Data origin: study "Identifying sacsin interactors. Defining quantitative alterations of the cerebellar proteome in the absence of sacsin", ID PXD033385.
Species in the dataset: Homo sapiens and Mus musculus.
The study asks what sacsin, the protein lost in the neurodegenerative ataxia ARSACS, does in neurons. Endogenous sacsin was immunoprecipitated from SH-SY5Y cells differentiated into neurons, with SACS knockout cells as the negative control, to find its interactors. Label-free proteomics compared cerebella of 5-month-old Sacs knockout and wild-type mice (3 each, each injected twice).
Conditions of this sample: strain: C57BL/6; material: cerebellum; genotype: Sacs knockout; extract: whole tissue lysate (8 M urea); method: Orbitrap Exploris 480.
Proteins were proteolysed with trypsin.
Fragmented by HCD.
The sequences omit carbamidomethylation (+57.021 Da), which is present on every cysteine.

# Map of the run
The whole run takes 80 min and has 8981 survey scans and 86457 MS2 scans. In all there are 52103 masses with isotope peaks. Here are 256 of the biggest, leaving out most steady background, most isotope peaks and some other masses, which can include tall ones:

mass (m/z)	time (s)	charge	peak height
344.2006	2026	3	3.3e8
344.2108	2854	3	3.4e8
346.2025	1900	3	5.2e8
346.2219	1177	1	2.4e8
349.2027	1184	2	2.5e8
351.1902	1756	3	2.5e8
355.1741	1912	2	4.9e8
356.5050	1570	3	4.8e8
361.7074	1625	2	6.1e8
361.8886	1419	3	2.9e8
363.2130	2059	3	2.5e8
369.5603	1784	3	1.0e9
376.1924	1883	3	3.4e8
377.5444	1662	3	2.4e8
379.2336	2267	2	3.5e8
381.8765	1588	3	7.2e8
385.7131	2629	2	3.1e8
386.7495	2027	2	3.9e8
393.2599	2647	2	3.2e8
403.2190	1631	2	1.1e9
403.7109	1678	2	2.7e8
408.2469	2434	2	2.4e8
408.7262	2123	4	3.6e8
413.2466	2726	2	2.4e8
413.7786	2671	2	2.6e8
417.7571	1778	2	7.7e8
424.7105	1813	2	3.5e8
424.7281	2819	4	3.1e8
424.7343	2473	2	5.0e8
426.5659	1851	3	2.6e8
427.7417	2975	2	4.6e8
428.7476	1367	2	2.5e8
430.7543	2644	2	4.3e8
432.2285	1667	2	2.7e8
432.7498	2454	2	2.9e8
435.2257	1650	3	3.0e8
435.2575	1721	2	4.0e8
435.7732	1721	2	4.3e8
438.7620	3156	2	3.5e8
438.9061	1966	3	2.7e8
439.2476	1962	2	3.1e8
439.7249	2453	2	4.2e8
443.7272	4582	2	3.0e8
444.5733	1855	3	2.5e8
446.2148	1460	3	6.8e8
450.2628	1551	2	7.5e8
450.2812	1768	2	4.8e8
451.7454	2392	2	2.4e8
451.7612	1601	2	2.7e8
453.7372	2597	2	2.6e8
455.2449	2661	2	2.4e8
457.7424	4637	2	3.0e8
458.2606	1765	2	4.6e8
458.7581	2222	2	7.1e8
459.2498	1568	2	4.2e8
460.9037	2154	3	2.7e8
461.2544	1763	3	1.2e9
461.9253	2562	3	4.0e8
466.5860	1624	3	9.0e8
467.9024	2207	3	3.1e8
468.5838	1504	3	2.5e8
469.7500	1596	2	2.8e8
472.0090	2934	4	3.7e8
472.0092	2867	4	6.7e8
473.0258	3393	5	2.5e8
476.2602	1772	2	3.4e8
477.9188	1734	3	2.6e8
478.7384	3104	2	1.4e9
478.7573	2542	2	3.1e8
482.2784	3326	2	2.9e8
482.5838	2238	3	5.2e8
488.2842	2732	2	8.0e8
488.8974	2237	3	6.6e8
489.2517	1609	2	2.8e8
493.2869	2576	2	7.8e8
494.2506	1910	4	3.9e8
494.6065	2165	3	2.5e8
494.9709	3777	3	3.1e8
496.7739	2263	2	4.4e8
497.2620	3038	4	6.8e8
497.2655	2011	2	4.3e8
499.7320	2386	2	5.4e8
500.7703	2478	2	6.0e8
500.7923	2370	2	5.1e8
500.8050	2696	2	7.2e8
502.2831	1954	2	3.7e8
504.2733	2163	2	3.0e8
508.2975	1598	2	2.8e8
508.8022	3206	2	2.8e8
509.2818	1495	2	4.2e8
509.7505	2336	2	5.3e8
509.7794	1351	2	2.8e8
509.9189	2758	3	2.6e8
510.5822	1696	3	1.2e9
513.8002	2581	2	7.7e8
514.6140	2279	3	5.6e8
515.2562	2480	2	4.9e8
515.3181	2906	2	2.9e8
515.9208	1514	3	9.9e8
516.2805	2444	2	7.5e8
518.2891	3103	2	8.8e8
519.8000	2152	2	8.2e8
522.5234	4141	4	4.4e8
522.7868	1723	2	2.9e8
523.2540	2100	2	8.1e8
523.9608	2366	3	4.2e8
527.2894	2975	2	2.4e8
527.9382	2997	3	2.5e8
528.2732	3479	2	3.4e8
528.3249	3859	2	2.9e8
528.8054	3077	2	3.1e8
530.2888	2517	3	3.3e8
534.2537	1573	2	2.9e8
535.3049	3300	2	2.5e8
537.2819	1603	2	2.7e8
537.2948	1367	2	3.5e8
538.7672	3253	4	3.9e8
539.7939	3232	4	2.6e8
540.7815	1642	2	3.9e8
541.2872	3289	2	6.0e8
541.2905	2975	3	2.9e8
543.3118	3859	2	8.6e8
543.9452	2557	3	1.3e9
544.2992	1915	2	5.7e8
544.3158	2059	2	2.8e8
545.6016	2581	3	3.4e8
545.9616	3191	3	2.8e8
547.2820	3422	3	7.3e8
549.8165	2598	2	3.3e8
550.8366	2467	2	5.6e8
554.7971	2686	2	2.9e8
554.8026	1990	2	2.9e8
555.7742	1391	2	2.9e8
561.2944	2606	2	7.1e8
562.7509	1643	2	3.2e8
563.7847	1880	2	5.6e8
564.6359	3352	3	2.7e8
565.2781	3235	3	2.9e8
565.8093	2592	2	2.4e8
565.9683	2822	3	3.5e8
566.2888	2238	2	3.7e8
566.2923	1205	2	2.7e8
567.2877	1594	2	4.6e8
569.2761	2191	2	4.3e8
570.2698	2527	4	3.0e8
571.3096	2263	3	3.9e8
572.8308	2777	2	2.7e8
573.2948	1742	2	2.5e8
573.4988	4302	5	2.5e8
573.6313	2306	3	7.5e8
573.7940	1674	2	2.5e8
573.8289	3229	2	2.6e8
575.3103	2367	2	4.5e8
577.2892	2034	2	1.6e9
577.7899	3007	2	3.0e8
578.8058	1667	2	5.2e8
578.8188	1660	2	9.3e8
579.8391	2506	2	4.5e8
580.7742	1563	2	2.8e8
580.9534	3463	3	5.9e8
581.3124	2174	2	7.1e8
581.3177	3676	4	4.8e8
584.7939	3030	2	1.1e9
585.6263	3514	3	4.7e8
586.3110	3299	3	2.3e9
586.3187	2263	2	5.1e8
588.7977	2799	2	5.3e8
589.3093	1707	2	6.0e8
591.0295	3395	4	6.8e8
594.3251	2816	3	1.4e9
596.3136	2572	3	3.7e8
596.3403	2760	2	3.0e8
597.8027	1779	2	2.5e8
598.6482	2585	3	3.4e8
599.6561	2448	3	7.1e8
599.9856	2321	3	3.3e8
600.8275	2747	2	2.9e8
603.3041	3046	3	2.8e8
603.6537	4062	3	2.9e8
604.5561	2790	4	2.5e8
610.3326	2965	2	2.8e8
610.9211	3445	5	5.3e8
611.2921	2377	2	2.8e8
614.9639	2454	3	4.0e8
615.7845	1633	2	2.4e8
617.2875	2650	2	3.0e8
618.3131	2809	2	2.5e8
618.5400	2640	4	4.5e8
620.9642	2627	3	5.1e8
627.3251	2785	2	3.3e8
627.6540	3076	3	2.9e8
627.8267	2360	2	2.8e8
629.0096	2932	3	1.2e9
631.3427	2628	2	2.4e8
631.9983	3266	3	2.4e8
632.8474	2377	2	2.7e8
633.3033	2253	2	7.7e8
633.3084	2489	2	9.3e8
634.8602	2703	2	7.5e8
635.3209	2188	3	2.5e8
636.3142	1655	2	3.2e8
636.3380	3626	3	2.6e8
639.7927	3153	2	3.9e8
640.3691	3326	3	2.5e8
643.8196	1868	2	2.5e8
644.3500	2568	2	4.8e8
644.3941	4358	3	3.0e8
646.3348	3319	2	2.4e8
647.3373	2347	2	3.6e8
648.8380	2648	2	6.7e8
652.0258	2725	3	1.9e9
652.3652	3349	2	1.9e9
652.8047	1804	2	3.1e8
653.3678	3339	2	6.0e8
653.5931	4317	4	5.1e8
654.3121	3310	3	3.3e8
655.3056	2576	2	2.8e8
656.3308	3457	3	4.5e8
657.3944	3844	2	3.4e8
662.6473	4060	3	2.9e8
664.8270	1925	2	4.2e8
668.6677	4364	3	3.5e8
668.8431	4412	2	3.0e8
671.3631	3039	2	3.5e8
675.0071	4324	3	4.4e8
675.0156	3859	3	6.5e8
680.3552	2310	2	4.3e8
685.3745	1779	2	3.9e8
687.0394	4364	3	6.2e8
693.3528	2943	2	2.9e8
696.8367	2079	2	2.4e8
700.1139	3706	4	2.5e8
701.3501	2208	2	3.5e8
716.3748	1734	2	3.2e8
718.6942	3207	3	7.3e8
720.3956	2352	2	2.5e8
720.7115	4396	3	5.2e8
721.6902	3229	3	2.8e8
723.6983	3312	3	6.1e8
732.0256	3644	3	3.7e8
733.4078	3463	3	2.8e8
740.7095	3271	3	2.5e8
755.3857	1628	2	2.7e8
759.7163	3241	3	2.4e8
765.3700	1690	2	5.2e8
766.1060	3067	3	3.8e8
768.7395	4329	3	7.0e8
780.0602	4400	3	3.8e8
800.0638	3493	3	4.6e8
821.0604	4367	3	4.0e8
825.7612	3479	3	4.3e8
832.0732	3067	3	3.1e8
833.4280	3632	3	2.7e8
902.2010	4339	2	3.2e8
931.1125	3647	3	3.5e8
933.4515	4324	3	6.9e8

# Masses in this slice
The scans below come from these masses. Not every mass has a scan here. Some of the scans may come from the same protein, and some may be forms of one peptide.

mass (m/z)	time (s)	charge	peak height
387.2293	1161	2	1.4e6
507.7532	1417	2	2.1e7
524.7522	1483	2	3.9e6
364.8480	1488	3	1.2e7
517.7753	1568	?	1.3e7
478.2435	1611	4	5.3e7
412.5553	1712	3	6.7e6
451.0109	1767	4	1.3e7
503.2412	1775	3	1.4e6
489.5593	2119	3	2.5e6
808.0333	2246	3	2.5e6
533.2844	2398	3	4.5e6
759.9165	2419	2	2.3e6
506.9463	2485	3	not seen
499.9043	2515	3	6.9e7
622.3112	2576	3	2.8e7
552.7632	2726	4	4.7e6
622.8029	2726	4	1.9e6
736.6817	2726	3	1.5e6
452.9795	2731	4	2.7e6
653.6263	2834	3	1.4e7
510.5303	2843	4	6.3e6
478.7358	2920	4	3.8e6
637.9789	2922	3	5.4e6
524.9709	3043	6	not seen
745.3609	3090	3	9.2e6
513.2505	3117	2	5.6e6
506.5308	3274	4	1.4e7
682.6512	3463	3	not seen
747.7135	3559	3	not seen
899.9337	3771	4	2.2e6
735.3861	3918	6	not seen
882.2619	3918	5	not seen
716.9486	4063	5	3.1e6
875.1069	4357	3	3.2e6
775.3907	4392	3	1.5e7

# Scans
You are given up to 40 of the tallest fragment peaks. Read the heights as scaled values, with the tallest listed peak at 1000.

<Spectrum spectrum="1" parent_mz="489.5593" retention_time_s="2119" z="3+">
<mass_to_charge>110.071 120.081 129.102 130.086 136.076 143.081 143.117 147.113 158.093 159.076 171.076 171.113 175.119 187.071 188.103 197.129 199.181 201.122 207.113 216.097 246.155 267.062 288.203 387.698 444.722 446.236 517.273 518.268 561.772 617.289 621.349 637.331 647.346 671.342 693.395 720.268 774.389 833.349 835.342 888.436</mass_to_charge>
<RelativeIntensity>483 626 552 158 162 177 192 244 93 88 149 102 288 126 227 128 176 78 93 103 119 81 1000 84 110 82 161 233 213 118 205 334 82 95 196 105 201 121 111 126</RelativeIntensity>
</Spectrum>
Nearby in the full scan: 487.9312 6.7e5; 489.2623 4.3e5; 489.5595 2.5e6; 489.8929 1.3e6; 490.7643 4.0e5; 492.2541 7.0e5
Peptide call: NTESFNHFSDLR
Estimated confidence: 99%
Alternatives: none
Protein: Immunoglobulin superfamily member 11 (Igsf11, P0C673)
Peak assignments: 110.071 (imm H), 120.081 (imm F), 158.093 (y1-NH3), 175.119 (y1), 188.103 (a2), 216.097 (b2), 288.203 (y2), 387.698 (y6++), 444.722 (y7++), 561.772 (y9++), 617.289 (y10-H2O++), 637.331 (y5), 774.389 (y6), 888.436 (y7)

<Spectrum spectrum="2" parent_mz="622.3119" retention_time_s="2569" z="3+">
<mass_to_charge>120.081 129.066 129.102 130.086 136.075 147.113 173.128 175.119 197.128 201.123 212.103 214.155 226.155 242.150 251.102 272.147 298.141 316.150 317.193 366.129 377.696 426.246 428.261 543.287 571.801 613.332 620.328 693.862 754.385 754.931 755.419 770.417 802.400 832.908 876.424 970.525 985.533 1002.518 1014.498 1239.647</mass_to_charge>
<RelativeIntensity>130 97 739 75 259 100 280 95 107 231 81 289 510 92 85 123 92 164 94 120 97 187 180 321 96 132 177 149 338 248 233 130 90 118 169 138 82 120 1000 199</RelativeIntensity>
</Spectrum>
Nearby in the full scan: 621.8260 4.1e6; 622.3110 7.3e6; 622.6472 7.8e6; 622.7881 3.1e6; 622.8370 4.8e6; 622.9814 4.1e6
Peptide call: LSDYFPKPYPNPEAAR
Estimated confidence: 99%
Alternatives: none
Protein: Cytochrome c1, heme protein, mitochondrial (Cyc1, Q9D0M3)
Peak assignments: 120.081 (imm F), 136.075 (imm Y), 173.128 (a2), 175.119 (y1), 201.123 (b2), 212.103 (int PN), 226.155 (int PK), 272.147 (y5++), 298.141 (b3-H2O), 316.150 (b3), 317.193 (y3), 366.129 (int SDY), 377.696 (y7++), 543.287 (y5), 571.801 (y10++), 620.328 (y11++), 693.862 (y12++), 754.385 (y7), 832.908 (y14++), 876.424 (y15++), 1014.498 (y9), 1239.647 (y11)

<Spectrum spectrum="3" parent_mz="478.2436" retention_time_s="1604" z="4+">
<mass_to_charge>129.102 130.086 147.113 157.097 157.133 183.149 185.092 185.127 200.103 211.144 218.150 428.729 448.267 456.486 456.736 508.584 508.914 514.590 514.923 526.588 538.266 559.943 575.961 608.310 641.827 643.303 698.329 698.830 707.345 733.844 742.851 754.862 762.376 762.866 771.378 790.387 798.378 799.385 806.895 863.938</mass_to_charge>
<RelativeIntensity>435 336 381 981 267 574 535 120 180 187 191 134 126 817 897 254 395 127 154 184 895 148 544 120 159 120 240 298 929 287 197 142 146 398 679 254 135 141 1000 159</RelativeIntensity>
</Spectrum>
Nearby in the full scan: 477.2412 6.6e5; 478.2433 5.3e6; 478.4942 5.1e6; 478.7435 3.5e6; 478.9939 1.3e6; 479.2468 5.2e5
Peptide call: SPLAQMEEERREHVAK
Estimated confidence: 99%
Alternatives: none
Protein: Septin-7 (Septin7, O55131)
Peak assignments: 129.102 (y1-H2O), 130.086 (y1-NH3), 147.113 (y1), 157.097 (a2), 157.133 (int LA-CO), 183.149 (int PL-CO), 185.092 (b2), 185.127 (int LA), 200.103 (int AQ), 211.144 (int PL), 218.150 (y2), 448.267 (y7++), 456.486 (y15++++), 456.736 (y15++++ isotope), 514.590 (y12+++), 514.923 (y12+++ isotope), 538.266 (y13+++), 575.961 (y14+++), 608.310 (y15+++), 641.827 (y10++), 698.830 (y11-NH3++), 707.345 (y11++), 762.376 (y12-H2O++), 762.866 (y12-NH3++), 771.378 (y12++), 798.378 (y13-NH3++), 806.895 (y13++)

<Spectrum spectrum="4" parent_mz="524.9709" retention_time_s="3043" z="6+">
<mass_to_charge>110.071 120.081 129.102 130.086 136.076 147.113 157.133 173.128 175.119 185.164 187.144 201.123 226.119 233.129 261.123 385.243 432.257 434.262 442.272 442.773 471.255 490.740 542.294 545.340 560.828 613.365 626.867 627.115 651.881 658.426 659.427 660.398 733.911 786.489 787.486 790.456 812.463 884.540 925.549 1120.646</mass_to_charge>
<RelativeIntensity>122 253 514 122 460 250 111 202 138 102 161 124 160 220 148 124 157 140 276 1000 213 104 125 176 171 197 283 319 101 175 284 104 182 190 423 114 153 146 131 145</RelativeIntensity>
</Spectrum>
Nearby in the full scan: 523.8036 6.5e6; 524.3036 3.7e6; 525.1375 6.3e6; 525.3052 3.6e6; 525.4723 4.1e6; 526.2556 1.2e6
Peptide call: LATNAAVTVLRVDQIIM[+15.9949]AKPAGGPKPPSGKK
Estimated confidence: 90%
Alternatives: none
Protein: T-complex protein 1 subunit theta (Cct8, P42932)
Peak assignments: 129.102 (y1-H2O), 130.086 (y1-NH3), 147.113 (y1), 157.133 (a2), 226.119 (int PAG), 471.255 (b5), 542.294 (b6), 560.828 (y12++), 613.365 (y6), 651.881 (y14-NH3++), 660.398 (y14++), 733.911 (y15++), 790.456 (y16++), 1120.646 (y12)
Looks chimeric with: YPQLLSGIR, 2+, precursor 523.80. Ions: 175.119 (y1), 261.123 (b2), 432.257 (y4), 545.340 (y5), 658.426 (y6), 786.489 (y7)

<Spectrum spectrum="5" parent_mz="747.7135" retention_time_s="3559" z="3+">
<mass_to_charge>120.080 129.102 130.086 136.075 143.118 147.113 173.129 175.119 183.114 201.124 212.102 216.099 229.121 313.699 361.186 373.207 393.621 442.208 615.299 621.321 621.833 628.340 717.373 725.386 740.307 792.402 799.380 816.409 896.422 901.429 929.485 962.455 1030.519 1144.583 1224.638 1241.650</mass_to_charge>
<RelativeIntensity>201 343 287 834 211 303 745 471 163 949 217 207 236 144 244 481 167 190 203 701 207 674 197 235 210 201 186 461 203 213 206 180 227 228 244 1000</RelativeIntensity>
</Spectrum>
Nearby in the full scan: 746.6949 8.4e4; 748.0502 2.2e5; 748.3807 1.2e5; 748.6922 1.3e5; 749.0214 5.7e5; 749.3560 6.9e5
Peptide call: SLEGEVASQVPNTLNEVTPEK
Estimated confidence: 90%
Alternatives: none
Protein: Reticulon-3 (Rtn3, Q9ES97)
Peak assignments: 129.102 (y1-H2O), 130.086 (y1-NH3), 147.113 (y1), 173.129 (a2), 183.114 (b2-H2O), 201.124 (b2), 212.102 (int PN), 216.099 (int SQ), 229.121 (y4-NH3++), 373.207 (y3), 615.299 (b6), 621.321 (y11++), 799.380 (y7-NH3), 816.409 (y7), 901.429 (b9), 929.485 (y8), 1144.583 (y10), 1241.650 (y11)

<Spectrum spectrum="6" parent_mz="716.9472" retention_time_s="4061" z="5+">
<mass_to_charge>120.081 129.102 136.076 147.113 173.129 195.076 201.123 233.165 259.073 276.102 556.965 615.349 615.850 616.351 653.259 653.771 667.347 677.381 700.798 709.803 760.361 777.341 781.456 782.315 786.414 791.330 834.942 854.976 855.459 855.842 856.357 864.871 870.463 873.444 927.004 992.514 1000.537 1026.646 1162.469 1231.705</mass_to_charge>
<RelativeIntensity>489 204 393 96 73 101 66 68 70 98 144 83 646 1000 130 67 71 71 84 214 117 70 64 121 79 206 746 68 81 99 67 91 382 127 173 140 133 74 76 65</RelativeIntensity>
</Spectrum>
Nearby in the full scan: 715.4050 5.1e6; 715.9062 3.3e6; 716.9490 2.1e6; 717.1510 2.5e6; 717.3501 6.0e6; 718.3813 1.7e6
Peptide call: QM[+15.9949]PDNRVQCCLYFIAPSGHGLKPLDIEFMK
Estimated confidence: 90%
Alternatives: none
Protein: Septin-7 (Septin7, O55131)
Peak assignments: 120.081 (imm F), 129.102 (y1-H2O), 136.076 (imm Y), 147.113 (y1), 259.073 (b2-NH3), 276.102 (b2), 556.965 (y15+++), 653.259 (b10++), 667.347 (y5), 700.798 (b11-H2O++), 709.803 (b11++), 786.414 (y14++), 791.330 (b12++), 834.942 (y15++), 856.357 (b13-NH3++), 864.871 (b13++), 870.463 (y16++), 927.004 (y17++), 992.514 (y8), 1000.537 (y18++)

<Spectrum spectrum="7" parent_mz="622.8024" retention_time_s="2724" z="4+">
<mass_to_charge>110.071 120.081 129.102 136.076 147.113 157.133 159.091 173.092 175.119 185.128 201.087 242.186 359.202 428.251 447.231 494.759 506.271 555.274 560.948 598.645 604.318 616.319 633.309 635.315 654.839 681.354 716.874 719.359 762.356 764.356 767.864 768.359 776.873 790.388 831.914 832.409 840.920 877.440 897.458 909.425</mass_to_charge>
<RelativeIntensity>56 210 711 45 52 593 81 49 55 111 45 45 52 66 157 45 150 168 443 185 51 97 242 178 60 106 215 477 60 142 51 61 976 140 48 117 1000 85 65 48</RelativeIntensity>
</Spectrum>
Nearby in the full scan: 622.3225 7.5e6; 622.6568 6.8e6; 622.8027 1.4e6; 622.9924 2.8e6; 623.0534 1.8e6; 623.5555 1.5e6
Peptide call: NFRPAGGAVLHSPGAM[+15.9949]FEWGSQR
Estimated confidence: 90%
Alternatives: none
Protein: Protein rogdi homolog (Rogdi, Q3TDK6)
Peak assignments: 110.071 (imm H), 120.081 (imm F), 159.091 (imm W), 175.119 (y1), 447.231 (y4), 604.318 (b12++), 633.309 (y5), 681.354 (b14++), 716.874 (b15++), 762.356 (y6), 790.388 (b16++), 909.425 (y7)
Looks chimeric with: ALKDERFQLEEFSPR, 3+, precursor 622.32. Ions: 185.128 (b2), 359.202 (y3), 428.251 (b4), 506.271 (y4), 635.315 (y5), 764.356 (y6), 877.440 (y7)

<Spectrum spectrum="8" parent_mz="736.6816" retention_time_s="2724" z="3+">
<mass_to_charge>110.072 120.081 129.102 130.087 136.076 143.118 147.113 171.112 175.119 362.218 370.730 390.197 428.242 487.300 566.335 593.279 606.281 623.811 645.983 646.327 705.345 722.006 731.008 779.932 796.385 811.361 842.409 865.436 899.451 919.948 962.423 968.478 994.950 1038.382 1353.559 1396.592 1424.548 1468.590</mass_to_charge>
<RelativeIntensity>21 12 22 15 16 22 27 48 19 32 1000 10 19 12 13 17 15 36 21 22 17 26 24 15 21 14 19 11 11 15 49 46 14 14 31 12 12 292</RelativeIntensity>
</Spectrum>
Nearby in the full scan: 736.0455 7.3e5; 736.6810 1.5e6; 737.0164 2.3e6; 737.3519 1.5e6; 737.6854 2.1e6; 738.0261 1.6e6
Peptide call: TTLDRMEDFEDDPRALGAR
Estimated confidence: 90%
Alternatives: none
Protein: WD repeat-containing protein 13 (Wdr13, Q91V09)
Peak assignments: 120.081 (imm F), 143.118 (int LG-CO), 171.112 (int LG), 175.119 (y1), 362.218 (y7-NH3++), 370.730 (y7++), 428.242 (y8++), 487.300 (y5), 623.811 (y11++), 731.008 (p-NH3+++), 811.361 (y14++), 962.423 (b8), 994.950 (y17-NH3++), 1353.559 (b11), 1468.590 (b12)

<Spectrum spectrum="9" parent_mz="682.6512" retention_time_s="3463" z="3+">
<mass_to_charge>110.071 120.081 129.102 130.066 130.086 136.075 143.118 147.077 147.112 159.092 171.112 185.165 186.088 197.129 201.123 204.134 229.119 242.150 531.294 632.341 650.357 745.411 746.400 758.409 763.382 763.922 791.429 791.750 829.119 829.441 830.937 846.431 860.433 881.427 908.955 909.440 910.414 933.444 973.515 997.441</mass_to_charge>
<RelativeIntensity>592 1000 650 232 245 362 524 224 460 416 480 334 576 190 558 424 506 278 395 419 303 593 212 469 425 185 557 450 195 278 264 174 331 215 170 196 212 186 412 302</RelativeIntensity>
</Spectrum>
Peptide call: GLENMGVAFQSM[+15.9949]MTGGNVGK at M+2
Estimated confidence: 85%
Alternatives: none
Protein: Prostaglandin reductase 2 (Ptgr2, Q8VDQ1)
Peak assignments: 120.081 (imm F), 129.102 (y1-H2O), 130.086 (y1-NH3), 143.118 (a2), 147.112 (y1), 171.112 (b2), 204.134 (y2), 531.294 (y6), 632.341 (y7), 763.382 (y8), 910.414 (y9), 933.444 (y10-CH4SO), 997.441 (y10)

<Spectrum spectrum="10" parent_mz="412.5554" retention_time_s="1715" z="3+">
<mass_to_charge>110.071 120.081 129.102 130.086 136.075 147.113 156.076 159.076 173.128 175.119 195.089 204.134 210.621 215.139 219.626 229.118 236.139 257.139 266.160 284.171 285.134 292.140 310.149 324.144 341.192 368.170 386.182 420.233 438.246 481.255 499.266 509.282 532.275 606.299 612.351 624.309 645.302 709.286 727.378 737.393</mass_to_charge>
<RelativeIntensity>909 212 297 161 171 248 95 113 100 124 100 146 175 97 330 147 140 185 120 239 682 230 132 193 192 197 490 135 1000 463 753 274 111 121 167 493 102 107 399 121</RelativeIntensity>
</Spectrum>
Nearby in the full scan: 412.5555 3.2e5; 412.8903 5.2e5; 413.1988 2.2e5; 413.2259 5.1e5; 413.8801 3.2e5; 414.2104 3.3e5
Peptide call: HFTILDAPGHK
Estimated confidence: 99%
Alternatives: none
Protein: Eukaryotic peptide chain release factor GTP-binding subunit ERF3A (Gspt1, Q8R050) (or a close relative)
Peak assignments: 110.071 (imm H), 120.081 (imm F), 129.102 (y1-H2O), 130.086 (y1-NH3), 147.113 (y1), 195.089 (int GH), 215.139 (int TI), 219.626 (y4++), 229.118 (int LD), 257.139 (a2), 266.160 (y2-H2O), 284.171 (y2), 285.134 (b2), 292.140 (int PGH), 341.192 (y3), 368.170 (b3-H2O), 386.182 (b3), 420.233 (y4-H2O), 438.246 (y4), 481.255 (b4-H2O), 499.266 (b4), 509.282 (y5), 606.299 (y6-H2O), 612.351 (b5), 624.309 (y6), 727.378 (b6), 737.393 (y7)

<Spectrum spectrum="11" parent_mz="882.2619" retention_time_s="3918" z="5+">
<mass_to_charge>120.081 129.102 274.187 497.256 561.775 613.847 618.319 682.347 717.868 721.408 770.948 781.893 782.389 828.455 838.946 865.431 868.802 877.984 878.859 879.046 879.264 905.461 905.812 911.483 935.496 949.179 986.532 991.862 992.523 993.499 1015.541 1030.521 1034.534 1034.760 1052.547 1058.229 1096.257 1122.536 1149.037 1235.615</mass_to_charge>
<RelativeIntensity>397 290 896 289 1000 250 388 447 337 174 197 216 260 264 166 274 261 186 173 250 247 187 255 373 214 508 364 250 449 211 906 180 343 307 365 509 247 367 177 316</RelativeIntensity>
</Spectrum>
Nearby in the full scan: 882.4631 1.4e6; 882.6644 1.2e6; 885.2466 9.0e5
Peptide call: KLHDEEIQELQAQIQEQHVQIDVDVSKPDLTAALRDVR
Estimated confidence: 90%
Alternatives: none
Protein: Vimentin (Vim, P20152)
Peak assignments: 274.187 (y2), 497.256 (b8++), 561.775 (b9++), 613.847 (y11++), 618.319 (b10++), 682.347 (b11++), 717.868 (b12++), 721.408 (y13++), 770.948 (y14++), 781.893 (b13++), 782.389 (b13++ isotope), 828.455 (y15++), 865.431 (b7), 868.802 (y23+++), 877.984 (y16++), 878.859 (p-NH3^5), 911.483 (y24+++), 935.496 (y17++), 949.179 (y25+++), 991.862 (y26+++), 993.499 (b8), 1015.541 (y27+++), 1058.229 (y28+++), 1122.536 (b9), 1235.615 (b10)

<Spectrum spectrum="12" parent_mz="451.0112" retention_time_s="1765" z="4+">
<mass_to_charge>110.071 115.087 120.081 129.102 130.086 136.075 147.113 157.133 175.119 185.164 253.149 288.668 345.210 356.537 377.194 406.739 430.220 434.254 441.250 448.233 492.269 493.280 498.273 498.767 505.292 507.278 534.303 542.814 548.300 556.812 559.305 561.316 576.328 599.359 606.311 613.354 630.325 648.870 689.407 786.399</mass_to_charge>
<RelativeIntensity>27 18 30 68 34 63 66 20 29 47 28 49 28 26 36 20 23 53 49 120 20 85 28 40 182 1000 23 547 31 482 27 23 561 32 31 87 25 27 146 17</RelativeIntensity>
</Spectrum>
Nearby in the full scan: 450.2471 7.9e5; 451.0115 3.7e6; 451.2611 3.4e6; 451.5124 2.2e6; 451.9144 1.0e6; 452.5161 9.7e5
Peptide call: not identified

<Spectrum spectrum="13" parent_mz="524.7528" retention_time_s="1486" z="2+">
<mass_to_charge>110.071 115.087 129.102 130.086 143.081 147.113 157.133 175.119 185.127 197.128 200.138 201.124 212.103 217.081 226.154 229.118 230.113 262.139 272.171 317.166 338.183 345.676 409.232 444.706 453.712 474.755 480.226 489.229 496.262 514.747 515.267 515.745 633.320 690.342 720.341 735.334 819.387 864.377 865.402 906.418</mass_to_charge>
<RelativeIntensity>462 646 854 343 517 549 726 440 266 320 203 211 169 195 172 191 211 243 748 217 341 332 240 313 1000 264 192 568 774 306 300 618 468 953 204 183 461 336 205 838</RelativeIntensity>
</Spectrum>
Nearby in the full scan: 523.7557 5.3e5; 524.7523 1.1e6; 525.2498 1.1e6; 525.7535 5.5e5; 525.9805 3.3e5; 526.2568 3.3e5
Peptide call: AASEGHSHPR
Estimated confidence: 90%
Alternatives: none
Protein: Protein lin-7 homolog A (Lin7a, Q8JZS0) (or a close relative)
Peak assignments: 110.071 (imm H), 115.087 (a2), 143.081 (b2), 175.119 (y1), 212.103 (b3-H2O), 217.081 (int SE), 230.113 (b3), 272.171 (y2), 317.166 (y5++), 345.676 (y6++), 409.232 (y3), 444.706 (y8-H2O++), 453.712 (y8++), 480.226 (y9-H2O++), 489.229 (y9++), 496.262 (y4), 515.745 (p-H2O++), 633.320 (y5), 690.342 (y6), 819.387 (y7), 906.418 (y8)

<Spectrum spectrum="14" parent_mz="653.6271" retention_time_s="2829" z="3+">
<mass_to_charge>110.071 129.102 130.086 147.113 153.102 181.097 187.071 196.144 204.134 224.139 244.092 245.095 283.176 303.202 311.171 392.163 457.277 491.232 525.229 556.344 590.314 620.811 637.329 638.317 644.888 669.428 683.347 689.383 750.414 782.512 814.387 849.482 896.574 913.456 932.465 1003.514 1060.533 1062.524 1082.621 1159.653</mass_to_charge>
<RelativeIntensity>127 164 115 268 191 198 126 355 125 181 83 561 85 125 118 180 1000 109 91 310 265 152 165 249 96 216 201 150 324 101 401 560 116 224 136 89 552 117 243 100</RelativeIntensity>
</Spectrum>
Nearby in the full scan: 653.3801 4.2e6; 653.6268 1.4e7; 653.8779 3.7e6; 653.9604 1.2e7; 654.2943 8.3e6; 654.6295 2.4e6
Peptide call: M[+15.9949]TDSFTEQADQVTADVGK
Estimated confidence: 90%
Alternatives: none
Protein: Dihydropteridine reductase (Qdpr, Q8BVI4)
Peak assignments: 129.102 (y1-H2O), 130.086 (y1-NH3), 147.113 (y1), 204.134 (y2), 303.202 (y3), 590.314 (y6), 689.383 (y7), 932.465 (y9)

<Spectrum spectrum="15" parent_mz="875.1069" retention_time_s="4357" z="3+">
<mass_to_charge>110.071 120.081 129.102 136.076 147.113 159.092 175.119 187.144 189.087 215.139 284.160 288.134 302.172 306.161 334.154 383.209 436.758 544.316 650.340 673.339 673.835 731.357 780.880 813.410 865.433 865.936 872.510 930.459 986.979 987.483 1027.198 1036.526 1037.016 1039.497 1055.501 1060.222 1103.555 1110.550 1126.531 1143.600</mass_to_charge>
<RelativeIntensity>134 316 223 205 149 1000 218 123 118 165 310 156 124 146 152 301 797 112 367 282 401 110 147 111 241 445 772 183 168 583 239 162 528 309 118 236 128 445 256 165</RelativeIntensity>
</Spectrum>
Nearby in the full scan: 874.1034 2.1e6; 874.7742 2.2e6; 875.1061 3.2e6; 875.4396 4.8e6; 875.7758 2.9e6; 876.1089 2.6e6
Peptide call: unassigned

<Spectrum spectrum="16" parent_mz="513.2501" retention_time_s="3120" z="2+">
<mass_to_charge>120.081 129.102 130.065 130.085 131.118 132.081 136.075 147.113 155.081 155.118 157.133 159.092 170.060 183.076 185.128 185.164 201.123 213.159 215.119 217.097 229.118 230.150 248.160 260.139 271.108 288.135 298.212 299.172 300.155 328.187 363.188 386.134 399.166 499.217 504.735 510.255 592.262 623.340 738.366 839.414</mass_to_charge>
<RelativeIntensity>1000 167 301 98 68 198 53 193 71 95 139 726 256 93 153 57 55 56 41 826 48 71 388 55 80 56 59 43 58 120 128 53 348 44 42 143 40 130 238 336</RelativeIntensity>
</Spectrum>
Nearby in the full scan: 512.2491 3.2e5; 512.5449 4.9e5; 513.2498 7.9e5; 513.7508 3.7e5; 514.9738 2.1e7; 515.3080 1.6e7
Peptide call: WTDLFDTK
Estimated confidence: 99%
Alternatives: none
Protein: Tripeptidyl-peptidase 2 (Tpp2, Q64514)
Peak assignments: 120.081 (imm F), 129.102 (y1-H2O), 130.085 (y1-NH3), 147.113 (y1), 159.092 (imm W), 201.123 (int DL-CO), 229.118 (int DL), 230.150 (y2-H2O), 248.160 (y2), 260.139 (a2), 288.135 (b2), 363.188 (y3), 504.735 (p-NH3++), 510.255 (y4), 623.340 (y5), 738.366 (y6), 839.414 (y7)

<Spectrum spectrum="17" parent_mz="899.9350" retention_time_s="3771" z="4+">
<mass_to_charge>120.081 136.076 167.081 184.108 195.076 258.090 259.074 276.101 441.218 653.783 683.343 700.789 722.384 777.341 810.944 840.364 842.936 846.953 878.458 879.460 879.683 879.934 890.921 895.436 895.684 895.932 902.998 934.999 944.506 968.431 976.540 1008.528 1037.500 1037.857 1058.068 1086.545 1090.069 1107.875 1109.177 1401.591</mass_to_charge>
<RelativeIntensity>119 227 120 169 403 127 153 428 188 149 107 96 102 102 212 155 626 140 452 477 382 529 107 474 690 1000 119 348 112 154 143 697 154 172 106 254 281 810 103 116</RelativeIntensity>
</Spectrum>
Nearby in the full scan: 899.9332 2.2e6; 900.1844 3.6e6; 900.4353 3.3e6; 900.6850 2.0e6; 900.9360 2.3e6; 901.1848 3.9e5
Compared with scan 6, this peptide measures about 16.01 Da heavier. Recurring here: scan 6's b2. Shifted by that mass, divided by the ion's charge: that scan's y5 to 683.343, y15++ to 842.936, y16++ to 878.458, y17++ to 934.999, y18++ to 1008.528.
Peptide call: QM[+15.9949]PDNRVQCCLYFIAPSGHGLKPLDIEFM[+15.9949]K
Estimated confidence: 90%
Alternatives: none
Protein: Septin-7 (Septin7, O55131)
Peak assignments: 120.081 (imm F), 136.076 (imm Y), 258.090 (b2-H2O), 259.074 (b2-NH3), 276.101 (b2), 441.218 (y3), 683.343 (y5), 700.789 (b11-H2O++), 722.384 (y12++), 810.944 (y15-CH4SO++), 840.364 (b7-NH3), 842.936 (y15++), 878.458 (y16++), 895.436 (p-H2O++++), 895.684 (p-NH3++++), 895.932 (p-NH3++++ isotope), 902.998 (y17-CH4SO++), 934.999 (y17++), 944.506 (y8-CH4SO), 968.431 (b8-NH3), 976.540 (y18-CH4SO++), 1008.528 (y18++), 1058.068 (y19-CH4SO++), 1090.069 (y19++), 1107.875 (y28+++)

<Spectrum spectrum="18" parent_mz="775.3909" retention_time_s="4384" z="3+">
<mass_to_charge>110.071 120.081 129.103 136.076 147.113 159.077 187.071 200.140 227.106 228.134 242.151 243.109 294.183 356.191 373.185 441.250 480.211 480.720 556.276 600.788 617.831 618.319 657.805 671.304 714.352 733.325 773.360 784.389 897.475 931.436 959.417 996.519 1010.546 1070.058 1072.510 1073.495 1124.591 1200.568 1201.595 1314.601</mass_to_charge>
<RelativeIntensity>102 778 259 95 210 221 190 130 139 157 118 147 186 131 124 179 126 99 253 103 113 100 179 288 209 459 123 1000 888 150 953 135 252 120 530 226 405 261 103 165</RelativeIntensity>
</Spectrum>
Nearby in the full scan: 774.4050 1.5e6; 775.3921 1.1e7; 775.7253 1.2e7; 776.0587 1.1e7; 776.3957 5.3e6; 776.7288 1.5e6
Peptide call: DAFERNPELQNLLLDDFFK
Estimated confidence: 99%
Alternatives: none
Protein: 6-phosphogluconate dehydrogenase, decarboxylating (Pgd, Q9DCD0)
Peak assignments: 120.081 (imm F), 129.103 (y1-H2O), 147.113 (y1), 159.077 (a2), 187.071 (b2), 200.140 (int NL-CO), 228.134 (int NL), 242.151 (int LQ), 243.109 (int QN), 294.183 (y2), 356.191 (int LQN), 441.250 (y3), 480.211 (b8++), 556.276 (y4), 600.788 (b10++), 617.831 (y10-H2O++), 618.319 (y10-NH3++), 657.805 (b11++), 671.304 (y5), 714.352 (b12++), 733.325 (b6), 784.389 (y6), 897.475 (y7), 959.417 (b8), 1010.546 (y8), 1072.510 (b9), 1124.591 (y9), 1200.568 (b10), 1314.601 (b11)

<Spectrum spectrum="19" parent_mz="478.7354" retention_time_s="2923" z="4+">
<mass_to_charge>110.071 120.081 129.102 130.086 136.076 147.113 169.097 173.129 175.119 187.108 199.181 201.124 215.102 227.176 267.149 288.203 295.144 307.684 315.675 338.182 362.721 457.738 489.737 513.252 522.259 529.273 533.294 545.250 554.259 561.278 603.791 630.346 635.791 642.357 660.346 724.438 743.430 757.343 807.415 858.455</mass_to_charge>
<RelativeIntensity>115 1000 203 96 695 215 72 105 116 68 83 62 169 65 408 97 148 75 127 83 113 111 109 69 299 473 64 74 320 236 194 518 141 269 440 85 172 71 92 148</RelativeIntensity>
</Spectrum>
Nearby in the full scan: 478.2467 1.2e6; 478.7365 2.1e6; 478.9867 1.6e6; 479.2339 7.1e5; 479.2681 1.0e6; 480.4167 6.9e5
Peptide call: SRLGDLYEEEM[+15.9949]RELR
Estimated confidence: 90%
Alternatives: none
Protein: Vimentin (Vim, P20152)
Peak assignments: 136.076 (imm Y), 175.119 (y1), 288.203 (y2), 457.738 (y7-CH4SO++), 489.737 (y7++), 522.259 (y8-CH4SO++), 529.273 (b5), 545.250 (y8-H2O++), 554.259 (y8++), 603.791 (y9-CH4SO++), 635.791 (y9++), 642.357 (b6)

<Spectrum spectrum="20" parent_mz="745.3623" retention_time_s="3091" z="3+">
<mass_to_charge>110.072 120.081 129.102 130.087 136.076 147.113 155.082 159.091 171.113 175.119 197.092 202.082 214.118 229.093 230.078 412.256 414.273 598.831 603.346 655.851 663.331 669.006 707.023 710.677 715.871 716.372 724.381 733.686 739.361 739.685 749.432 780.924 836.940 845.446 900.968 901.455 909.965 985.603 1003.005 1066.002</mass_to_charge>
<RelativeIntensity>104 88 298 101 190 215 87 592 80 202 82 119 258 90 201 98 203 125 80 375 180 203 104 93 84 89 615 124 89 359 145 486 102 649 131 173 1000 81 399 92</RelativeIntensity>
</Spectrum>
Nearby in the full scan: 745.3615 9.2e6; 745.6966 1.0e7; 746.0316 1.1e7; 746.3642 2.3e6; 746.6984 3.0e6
Peptide call: DNWEELHNRYQGGFLISR
Estimated confidence: 99%
Alternatives: none
Protein: Puromycin-sensitive aminopeptidase (Npepps, Q11011)
Peak assignments: 110.072 (imm H), 120.081 (imm F), 136.076 (imm Y), 159.091 (imm W), 175.119 (y1), 202.082 (a2), 230.078 (b2), 598.831 (y10++), 655.851 (y11++), 669.006 (y16+++), 707.023 (y17+++), 715.871 (y12-NH3++), 716.372 (y12-NH3++ isotope), 724.381 (y12++), 739.361 (p-H2O+++), 739.685 (p-NH3+++), 749.432 (y7), 780.924 (y13++), 836.940 (y14-NH3++), 845.446 (y14++), 900.968 (y15-H2O++), 901.455 (y15-NH3++), 909.965 (y15++), 1003.005 (y16++)

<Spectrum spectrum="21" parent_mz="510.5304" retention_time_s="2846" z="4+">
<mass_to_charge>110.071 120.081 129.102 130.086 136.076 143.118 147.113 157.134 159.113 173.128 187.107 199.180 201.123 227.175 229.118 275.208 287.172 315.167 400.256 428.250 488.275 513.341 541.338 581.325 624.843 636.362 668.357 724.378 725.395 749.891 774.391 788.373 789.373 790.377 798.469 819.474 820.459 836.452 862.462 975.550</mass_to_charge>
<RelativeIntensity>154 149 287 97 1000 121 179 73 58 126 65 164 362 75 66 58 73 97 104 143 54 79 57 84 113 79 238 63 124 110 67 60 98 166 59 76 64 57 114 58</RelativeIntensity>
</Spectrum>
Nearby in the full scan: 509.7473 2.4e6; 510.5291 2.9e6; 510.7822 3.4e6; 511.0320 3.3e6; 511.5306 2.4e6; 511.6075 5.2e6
Peptide call: ILGSGIYSSSVLHGM[+15.9949]VFKK
Estimated confidence: 99%
Alternatives: none
Protein: T-complex protein 1 subunit theta (Cct8, P42932)
Peak assignments: 110.071 (imm H), 120.081 (imm F), 129.102 (y1-H2O), 130.086 (y1-NH3), 136.076 (imm Y), 147.113 (y1), 159.113 (int SV-CO), 187.107 (int SV), 199.180 (a2), 227.175 (b2), 275.208 (y2), 315.167 (int LGSG), 400.256 (a5), 428.250 (b5), 488.275 (y8++), 513.341 (a6), 541.338 (b6), 581.325 (y10++), 624.843 (y11++), 636.362 (y12-CH4SO++), 668.357 (y12++), 725.395 (y6), 749.891 (y13++), 862.462 (y7), 975.550 (y8)

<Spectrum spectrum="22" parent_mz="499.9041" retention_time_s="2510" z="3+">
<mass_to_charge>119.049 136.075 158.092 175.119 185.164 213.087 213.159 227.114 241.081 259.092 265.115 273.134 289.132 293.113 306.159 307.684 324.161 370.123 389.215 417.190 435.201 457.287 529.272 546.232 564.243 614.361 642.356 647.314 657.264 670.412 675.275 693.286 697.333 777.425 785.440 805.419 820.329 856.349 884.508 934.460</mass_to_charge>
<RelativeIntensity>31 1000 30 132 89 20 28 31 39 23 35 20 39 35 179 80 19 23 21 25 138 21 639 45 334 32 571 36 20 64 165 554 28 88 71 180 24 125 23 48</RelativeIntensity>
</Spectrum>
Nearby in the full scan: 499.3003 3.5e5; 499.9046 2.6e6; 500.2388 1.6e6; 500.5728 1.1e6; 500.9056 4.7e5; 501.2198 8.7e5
Compared with scan 19, the neutral mass is about 414.22 Da lighter. The peaks in common include that scan's b5, b6 and y1.
Peptide call: SRLGDLYEEEMR
Estimated confidence: 99%
Alternatives: none
Protein: Vimentin (Vim, P20152)
Peak assignments: 136.075 (imm Y), 158.092 (y1-NH3), 175.119 (y1), 227.114 (b2-NH3), 241.081 (int EE-H2O), 259.092 (int EE), 289.132 (y2-NH3), 293.113 (int YE), 306.159 (y2), 417.190 (y3-H2O), 435.201 (y3), 529.272 (b5), 546.232 (y4-H2O), 564.243 (y4), 614.361 (a6), 642.356 (b6), 675.275 (y5-H2O), 693.286 (y5), 777.425 (a7), 805.419 (b7), 856.349 (y6), 934.460 (b8)

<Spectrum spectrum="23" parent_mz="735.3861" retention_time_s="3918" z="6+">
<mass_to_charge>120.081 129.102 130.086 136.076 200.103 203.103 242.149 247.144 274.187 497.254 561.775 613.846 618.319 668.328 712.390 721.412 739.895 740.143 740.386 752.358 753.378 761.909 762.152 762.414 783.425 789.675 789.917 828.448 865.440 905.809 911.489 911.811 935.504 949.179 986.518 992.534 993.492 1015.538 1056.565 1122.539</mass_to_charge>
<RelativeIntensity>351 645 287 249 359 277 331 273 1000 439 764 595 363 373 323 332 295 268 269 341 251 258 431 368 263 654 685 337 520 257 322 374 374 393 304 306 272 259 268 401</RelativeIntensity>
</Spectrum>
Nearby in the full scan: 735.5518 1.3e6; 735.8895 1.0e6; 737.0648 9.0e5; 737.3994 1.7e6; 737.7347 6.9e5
Same neutral mass as scan 11, at another charge and at about the same time. Recurring here: scan 11's y2, y11++, y13++, y15++, y17++, y24+++, y25+++ and y27+++.
Peptide call: KLHDEEIQELQAQIQEQHVQIDVDVSKPDLTAALRDVR
Estimated confidence: 90%
Alternatives: none
Protein: Vimentin (Vim, P20152)
Peak assignments: 200.103 (int QA), 242.149 (int IQ), 274.187 (y2), 497.254 (b8++), 561.775 (b9++), 613.846 (y11++), 618.319 (b10++), 721.412 (y13++), 752.358 (b6), 828.448 (y15++), 865.440 (b7), 911.489 (y24+++), 935.504 (y17++), 949.179 (y25+++), 993.492 (b8), 1015.538 (y27+++), 1122.539 (b9)

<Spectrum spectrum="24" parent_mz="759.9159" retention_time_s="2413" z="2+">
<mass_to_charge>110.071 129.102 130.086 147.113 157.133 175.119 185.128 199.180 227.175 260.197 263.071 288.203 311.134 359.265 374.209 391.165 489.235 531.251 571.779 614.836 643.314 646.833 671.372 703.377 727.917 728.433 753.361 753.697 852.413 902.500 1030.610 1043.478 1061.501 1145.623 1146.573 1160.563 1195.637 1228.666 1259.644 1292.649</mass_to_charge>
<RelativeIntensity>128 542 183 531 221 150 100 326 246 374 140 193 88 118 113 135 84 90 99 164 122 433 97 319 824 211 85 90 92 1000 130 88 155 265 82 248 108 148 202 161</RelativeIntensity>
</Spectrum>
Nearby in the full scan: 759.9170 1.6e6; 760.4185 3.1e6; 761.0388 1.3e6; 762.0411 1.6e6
Peptide call: ILM[+15.9949]DKPEMSVVLK
Estimated confidence: 99%
Alternatives: none
Protein: Puromycin-sensitive aminopeptidase (Npepps, Q11011)
Peak assignments: 129.102 (y1-H2O), 130.086 (y1-NH3), 147.113 (y1), 199.180 (a2), 227.175 (b2), 260.197 (y2), 263.071 (int M[+15.9949]D), 359.265 (y3), 374.209 (b3), 391.165 (int M[+15.9949]DK), 489.235 (b4), 531.251 (b9++), 571.779 (b10-H2O++), 614.836 (y11-CH4SO++), 643.314 (int PEMSVV), 646.833 (y11++), 671.372 (y12-CH4SO++), 703.377 (y12++), 727.917 (p-CH4SO++), 902.500 (y8), 1030.610 (y9), 1043.478 (b9-H2O), 1061.501 (b9), 1145.623 (y10), 1160.563 (b10), 1195.637 (b11-CH4SO), 1228.666 (y11-CH4SO), 1259.644 (b11), 1292.649 (y11)

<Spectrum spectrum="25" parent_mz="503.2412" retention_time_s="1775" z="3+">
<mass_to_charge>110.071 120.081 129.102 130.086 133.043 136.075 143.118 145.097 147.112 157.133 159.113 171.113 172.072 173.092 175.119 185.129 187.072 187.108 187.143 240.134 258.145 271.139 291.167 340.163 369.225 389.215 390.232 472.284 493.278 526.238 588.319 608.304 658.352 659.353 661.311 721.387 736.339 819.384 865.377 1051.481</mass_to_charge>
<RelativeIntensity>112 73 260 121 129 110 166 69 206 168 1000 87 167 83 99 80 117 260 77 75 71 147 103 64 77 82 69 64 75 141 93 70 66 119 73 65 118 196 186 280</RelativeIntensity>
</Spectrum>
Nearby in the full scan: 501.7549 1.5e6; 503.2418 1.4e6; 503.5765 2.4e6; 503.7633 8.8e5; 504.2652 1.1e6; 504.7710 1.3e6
Peptide call: SVNGVSVEGEHHEK
Estimated confidence: 90%
Alternatives: none
Protein: Protein lin-7 homolog A (Lin7a, Q8JZS0) (or a close relative)
Peak assignments: 110.071 (imm H), 129.102 (y1-H2O), 130.086 (y1-NH3), 147.112 (y1), 159.113 (a2), 172.072 (int NG), 187.072 (int EG), 187.108 (b2), 258.145 (y2-H2O), 271.139 (int VNG), 340.163 (y5++), 526.238 (y9++), 661.311 (y12++), 736.339 (y6), 865.377 (y7), 1051.481 (y9)

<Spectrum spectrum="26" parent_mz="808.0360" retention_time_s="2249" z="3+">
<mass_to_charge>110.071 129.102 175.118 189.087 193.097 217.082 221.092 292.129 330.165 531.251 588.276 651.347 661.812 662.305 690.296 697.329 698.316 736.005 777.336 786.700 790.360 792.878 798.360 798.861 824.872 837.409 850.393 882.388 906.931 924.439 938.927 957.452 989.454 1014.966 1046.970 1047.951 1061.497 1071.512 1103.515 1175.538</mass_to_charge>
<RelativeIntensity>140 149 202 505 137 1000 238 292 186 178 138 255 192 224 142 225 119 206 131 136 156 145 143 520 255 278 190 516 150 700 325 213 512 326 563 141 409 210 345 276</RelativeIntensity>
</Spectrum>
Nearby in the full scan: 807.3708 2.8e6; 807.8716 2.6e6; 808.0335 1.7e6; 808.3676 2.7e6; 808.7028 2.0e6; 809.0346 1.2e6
Peptide call: SELDTIDSQHRMQEDIEM[+15.9949]TK
Estimated confidence: 55%
Alternatives: SELDTIDSQHRM[+15.9949]QEDIEMTK, probability 35%
Protein: Excitatory amino acid transporter 2 (Slc1a2, P43006)
Peak assignments for the leading candidate: 110.071 (imm H), 129.102 (y1-H2O), 189.087 (a2), 217.082 (b2), 330.165 (b3), 698.316 (b12-H2O++), 736.005 (y18+++), 786.700 (p-CH4SO+++), 792.878 (y13-CH4SO++), 824.872 (y13++), 850.393 (y14-CH4SO++), 882.388 (y14++), 906.931 (y15-CH4SO++), 938.927 (y15++), 989.454 (b9), 1014.966 (y17-CH4SO++), 1046.970 (y17++), 1071.512 (y18-CH4SO++), 1103.515 (y18++)

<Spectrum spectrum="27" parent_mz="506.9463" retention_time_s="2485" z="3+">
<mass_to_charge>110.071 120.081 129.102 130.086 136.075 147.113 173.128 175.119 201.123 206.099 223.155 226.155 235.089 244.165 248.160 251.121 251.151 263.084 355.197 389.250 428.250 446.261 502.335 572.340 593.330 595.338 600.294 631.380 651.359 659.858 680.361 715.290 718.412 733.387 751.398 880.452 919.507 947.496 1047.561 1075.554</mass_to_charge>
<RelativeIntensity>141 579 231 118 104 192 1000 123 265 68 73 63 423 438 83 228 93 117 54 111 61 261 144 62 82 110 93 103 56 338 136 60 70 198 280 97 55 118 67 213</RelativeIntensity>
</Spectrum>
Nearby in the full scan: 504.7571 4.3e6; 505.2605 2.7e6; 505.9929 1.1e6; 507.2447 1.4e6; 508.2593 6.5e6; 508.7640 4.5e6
Peptide call: SLENRVTFSLQPK
Estimated confidence: 99%
Alternatives: none
Protein: von Willebrand factor A domain-containing protein 5A (Vwa5a, Q99KC8)
Peak assignments: 120.081 (imm F), 129.102 (y1-H2O), 130.086 (y1-NH3), 147.113 (y1), 173.128 (a2), 201.123 (b2), 226.155 (y2-H2O), 244.165 (y2), 355.197 (y3-NH3), 572.340 (y5), 595.338 (y10++), 659.858 (y11++), 947.496 (b8)
Looks chimeric with: HIFSDDSSELTIR, 3+, precursor 507.25. Ions: 175.119 (y1), 251.151 (b2), 389.250 (y3), 502.335 (y4), 631.380 (y5), 718.412 (y6)

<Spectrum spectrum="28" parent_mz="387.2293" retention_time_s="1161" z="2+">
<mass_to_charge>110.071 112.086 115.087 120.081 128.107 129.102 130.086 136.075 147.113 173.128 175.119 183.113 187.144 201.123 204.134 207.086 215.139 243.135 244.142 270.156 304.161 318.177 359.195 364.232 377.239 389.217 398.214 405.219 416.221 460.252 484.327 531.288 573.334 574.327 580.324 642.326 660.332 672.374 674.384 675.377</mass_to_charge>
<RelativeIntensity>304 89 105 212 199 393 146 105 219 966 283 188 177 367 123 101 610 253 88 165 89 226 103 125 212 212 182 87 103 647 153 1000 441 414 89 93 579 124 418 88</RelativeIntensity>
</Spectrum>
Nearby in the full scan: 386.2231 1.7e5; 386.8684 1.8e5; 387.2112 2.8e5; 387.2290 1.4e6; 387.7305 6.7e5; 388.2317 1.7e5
Peptide call: VTLAANGK
Estimated confidence: 99%
Alternatives: none
Protein: Excitatory amino acid transporter 2 (Slc1a2, P43006)
Peak assignments: 129.102 (y1-H2O), 130.086 (y1-NH3), 147.113 (y1), 173.128 (a2), 183.113 (b2-H2O), 201.123 (b2), 204.134 (y2), 318.177 (y3), 389.217 (y4), 460.252 (y5), 573.334 (y6), 674.384 (y7)

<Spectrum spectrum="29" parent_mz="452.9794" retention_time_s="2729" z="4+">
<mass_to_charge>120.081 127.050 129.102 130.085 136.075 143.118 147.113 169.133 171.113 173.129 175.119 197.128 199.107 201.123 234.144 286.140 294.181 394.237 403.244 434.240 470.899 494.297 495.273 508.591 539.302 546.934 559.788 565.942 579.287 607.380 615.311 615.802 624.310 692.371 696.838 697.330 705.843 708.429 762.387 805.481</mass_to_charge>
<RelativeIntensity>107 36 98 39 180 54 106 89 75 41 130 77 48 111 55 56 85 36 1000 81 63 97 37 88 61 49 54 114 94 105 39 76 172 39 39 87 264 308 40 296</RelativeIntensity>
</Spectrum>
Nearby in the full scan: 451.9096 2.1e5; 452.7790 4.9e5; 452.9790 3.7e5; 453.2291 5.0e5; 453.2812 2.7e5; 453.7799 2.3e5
Peptide call: LGDLYEEEMRELRR
Estimated confidence: 99%
Alternatives: none
Protein: Vimentin (Vim, P20152)
Peak assignments: 136.075 (imm Y), 143.118 (a2), 171.113 (b2), 175.119 (y1), 286.140 (b3), 470.899 (y10+++), 495.273 (y7++), 508.591 (y11+++), 546.934 (y12+++), 559.788 (y8++), 565.942 (y13+++), 615.311 (y9-H2O++), 615.802 (y9-NH3++), 624.310 (y9++), 696.838 (y10-H2O++), 697.330 (y10-NH3++), 705.843 (y10++), 762.387 (y11++)

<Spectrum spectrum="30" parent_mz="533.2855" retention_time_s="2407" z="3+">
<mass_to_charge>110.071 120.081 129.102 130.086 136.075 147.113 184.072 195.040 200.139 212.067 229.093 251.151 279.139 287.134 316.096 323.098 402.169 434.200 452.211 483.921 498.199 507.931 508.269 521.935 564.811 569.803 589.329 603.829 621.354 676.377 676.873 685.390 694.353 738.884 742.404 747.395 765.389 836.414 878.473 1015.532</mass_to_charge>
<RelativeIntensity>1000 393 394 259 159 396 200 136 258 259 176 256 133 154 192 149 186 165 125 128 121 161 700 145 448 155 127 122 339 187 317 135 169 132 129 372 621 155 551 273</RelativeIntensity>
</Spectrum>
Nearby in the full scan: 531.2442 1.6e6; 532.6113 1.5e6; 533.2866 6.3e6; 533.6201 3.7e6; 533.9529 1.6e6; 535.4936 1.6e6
Peptide call: NNQLLHLAFREDK
Estimated confidence: 99%
Alternatives: none
Protein: Protein rogdi homolog (Rogdi, Q3TDK6)
Peak assignments: 110.071 (imm H), 120.081 (imm F), 129.102 (y1-H2O), 130.086 (y1-NH3), 147.113 (y1), 212.067 (b2-NH3), 229.093 (b2), 251.151 (int LH), 508.269 (y8++), 564.811 (y9++), 621.354 (y10++), 676.377 (y11-H2O++), 676.873 (y11-NH3++), 694.353 (y5), 742.404 (y12++), 765.389 (y6), 878.473 (y7), 1015.532 (y8)

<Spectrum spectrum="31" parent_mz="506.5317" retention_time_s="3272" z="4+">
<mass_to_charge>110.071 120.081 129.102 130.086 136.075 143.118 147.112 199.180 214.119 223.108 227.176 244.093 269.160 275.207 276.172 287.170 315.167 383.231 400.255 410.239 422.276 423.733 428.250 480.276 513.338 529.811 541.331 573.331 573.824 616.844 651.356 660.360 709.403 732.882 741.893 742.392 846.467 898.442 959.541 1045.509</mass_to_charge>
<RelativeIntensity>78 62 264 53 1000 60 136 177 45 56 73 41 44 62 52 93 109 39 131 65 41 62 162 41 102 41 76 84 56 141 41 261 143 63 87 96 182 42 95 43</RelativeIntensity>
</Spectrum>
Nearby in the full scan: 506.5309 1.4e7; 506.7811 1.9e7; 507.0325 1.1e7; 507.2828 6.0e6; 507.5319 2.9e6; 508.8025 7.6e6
Against scan 21, the neutral mass is about 15.99 Da lighter. Recurring here: that scan's b2, b5, b6, y1 and y2. Shifted by that mass, divided by the ion's charge: that scan's y6 to 709.403, y7 to 846.467, y8 to 959.541, y8++ to 480.276, y10++ to 573.331.
Peptide call: ILGSGIYSSSVLHGMVFKK
Estimated confidence: 99%
Alternatives: none
Protein: T-complex protein 1 subunit theta (Cct8, P42932)
Peak assignments: 110.071 (imm H), 120.081 (imm F), 129.102 (y1-H2O), 130.086 (y1-NH3), 136.075 (imm Y), 147.112 (y1), 199.180 (a2), 227.176 (b2), 275.207 (y2), 276.172 (int FK), 315.167 (int LGSG), 400.255 (a5), 410.239 (b5-H2O), 422.276 (y3), 423.733 (y7++), 428.250 (b5), 480.276 (y8++), 513.338 (a6), 529.811 (y9++), 541.331 (b6), 573.331 (y10++), 616.844 (y11++), 651.356 (y12-H2O++), 660.360 (y12++), 709.403 (y6), 732.882 (y13-H2O++), 741.893 (y13++), 742.392 (y13++ isotope), 846.467 (y7), 959.541 (y8)

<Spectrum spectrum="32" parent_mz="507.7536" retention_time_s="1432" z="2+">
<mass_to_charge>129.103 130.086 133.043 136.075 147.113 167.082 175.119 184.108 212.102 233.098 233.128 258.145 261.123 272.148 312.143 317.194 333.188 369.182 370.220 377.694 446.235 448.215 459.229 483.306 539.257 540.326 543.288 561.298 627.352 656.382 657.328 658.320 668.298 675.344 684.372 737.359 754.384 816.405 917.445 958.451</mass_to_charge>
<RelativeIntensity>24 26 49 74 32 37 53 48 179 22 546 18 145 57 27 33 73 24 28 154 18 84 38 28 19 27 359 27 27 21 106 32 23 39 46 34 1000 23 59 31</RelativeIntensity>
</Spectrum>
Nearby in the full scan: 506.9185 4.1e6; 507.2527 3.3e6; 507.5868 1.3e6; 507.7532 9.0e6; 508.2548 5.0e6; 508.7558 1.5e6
Compared with scan 2, this peptide measures about 850.42 Da lighter. Recurring here: that scan's y1, y3, y5, y5++, y7 and y7++.
Peptide call: PYPNPEAAR
Estimated confidence: 99%
Alternatives: none
Protein: Cytochrome c1, heme protein, mitochondrial (Cyc1, Q9D0M3)
Peak assignments: 136.075 (imm Y), 175.119 (y1), 184.108 (int PN-CO), 212.102 (int PN), 233.128 (a2), 261.123 (b2), 272.148 (y5++), 317.194 (y3), 369.182 (y7-NH3++), 377.694 (y7++), 446.235 (y4), 459.229 (y8++), 543.288 (y5), 657.328 (y6), 737.359 (y7-NH3), 754.384 (y7), 917.445 (y8)

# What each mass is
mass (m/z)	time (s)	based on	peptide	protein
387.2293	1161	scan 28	VTLAANGK	Slc1a2
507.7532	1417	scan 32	PYPNPEAAR	Cyc1
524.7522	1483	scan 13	AASEGHSHPR	Lin7a (or a close relative)
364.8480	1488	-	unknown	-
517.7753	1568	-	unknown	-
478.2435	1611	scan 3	SPLAQMEEERREHVAK	Septin7
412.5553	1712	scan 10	HFTILDAPGHK	Gspt1 (or a close relative)
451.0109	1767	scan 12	unknown	-
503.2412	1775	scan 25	SVNGVSVEGEHHEK	Lin7a (or a close relative)
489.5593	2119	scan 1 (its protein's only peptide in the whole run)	NTESFNHFSDLR	Igsf11 (rests on one peptide)
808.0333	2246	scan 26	SELDTIDSQHRMQEDIEM[+15.9949]TK (site uncertain)	Slc1a2
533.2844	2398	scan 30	NNQLLHLAFREDK	Rogdi
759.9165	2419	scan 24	ILM[+15.9949]DKPEMSVVLK	Npepps
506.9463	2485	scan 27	SLENRVTFSLQPK	Vwa5a
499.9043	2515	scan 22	SRLGDLYEEEMR	Vim
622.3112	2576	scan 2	LSDYFPKPYPNPEAAR	Cyc1
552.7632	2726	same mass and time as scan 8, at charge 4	TTLDRMEDFEDDPRALGAR	Wdr13
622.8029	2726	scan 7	NFRPAGGAVLHSPGAM[+15.9949]FEWGSQR	Rogdi
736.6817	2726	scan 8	TTLDRMEDFEDDPRALGAR	Wdr13
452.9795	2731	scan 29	LGDLYEEEMRELRR	Vim
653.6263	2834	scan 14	M[+15.9949]TDSFTEQADQVTADVGK	Qdpr
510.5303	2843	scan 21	ILGSGIYSSSVLHGM[+15.9949]VFKK	Cct8
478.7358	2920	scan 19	SRLGDLYEEEM[+15.9949]RELR	Vim
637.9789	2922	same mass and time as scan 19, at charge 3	SRLGDLYEEEM[+15.9949]RELR	Vim
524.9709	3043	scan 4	LATNAAVTVLRVDQIIM[+15.9949]AKPAGGPKPPSGKK	Cct8
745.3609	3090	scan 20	DNWEELHNRYQGGFLISR	Npepps
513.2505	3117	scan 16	WTDLFDTK	Tpp2
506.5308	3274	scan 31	ILGSGIYSSSVLHGMVFKK	Cct8
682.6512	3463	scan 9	GLENMGVAFQSM[+15.9949]MTGGNVGK at M+2	Ptgr2
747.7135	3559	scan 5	SLEGEVASQVPNTLNEVTPEK	Rtn3
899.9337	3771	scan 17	QM[+15.9949]PDNRVQCCLYFIAPSGHGLKPLDIEFM[+15.9949]K	Septin7
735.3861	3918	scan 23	KLHDEEIQELQAQIQEQHVQIDVDVSKPDLTAALRDVR	Vim
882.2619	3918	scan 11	KLHDEEIQELQAQIQEQHVQIDVDVSKPDLTAALRDVR	Vim
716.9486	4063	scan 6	QM[+15.9949]PDNRVQCCLYFIAPSGHGLKPLDIEFMK	Septin7
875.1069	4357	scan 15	unknown	-
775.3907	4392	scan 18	DAFERNPELQNLLLDDFFK	Pgd

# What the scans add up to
- Scans 2 and 32: 2 peptides of Cytochrome c1, heme protein, mitochondrial (Cyc1, Q9D0M3). These scans cover residues 171-186 of its 325 residues.
- Scans 3, 6 and 17: 2 peptides of Septin-7 (Septin7, O55131). These scans cover residues 151-180 and 333-348 of its 436 residues.
- Scans 4, 21 and 31: 2 peptides of T-complex protein 1 subunit theta (Cct8, P42932). These scans cover residues 207-225 and 510-540 of its 548 residues.
- Scans 7 and 30: 2 peptides of Protein rogdi homolog (Rogdi, Q3TDK6). These scans cover residues 94-106 and 216-238 of its 287 residues.
- Scans 11, 19, 22, 23 and 29: 4 peptides of Vimentin (Vim, P20152). These scans cover residues 144-159 and 236-273 of its 466 residues.
- Scans 13 and 25: 2 peptides of Protein lin-7 homolog A (Lin7a, Q8JZS0). These scans cover residues 98-107 and 157-170 of its 233 residues. Each could also come from a close relative.
- Scans 20 and 24: 2 peptides of Puromycin-sensitive aminopeptidase (Npepps, Q11011). These scans cover residues 560-572 and 834-851 of its 920 residues.
- Scans 26 and 28: 2 peptides of Excitatory amino acid transporter 2 (Slc1a2, P43006). These scans cover residues 498-517 and 550-557 of its 572 residues.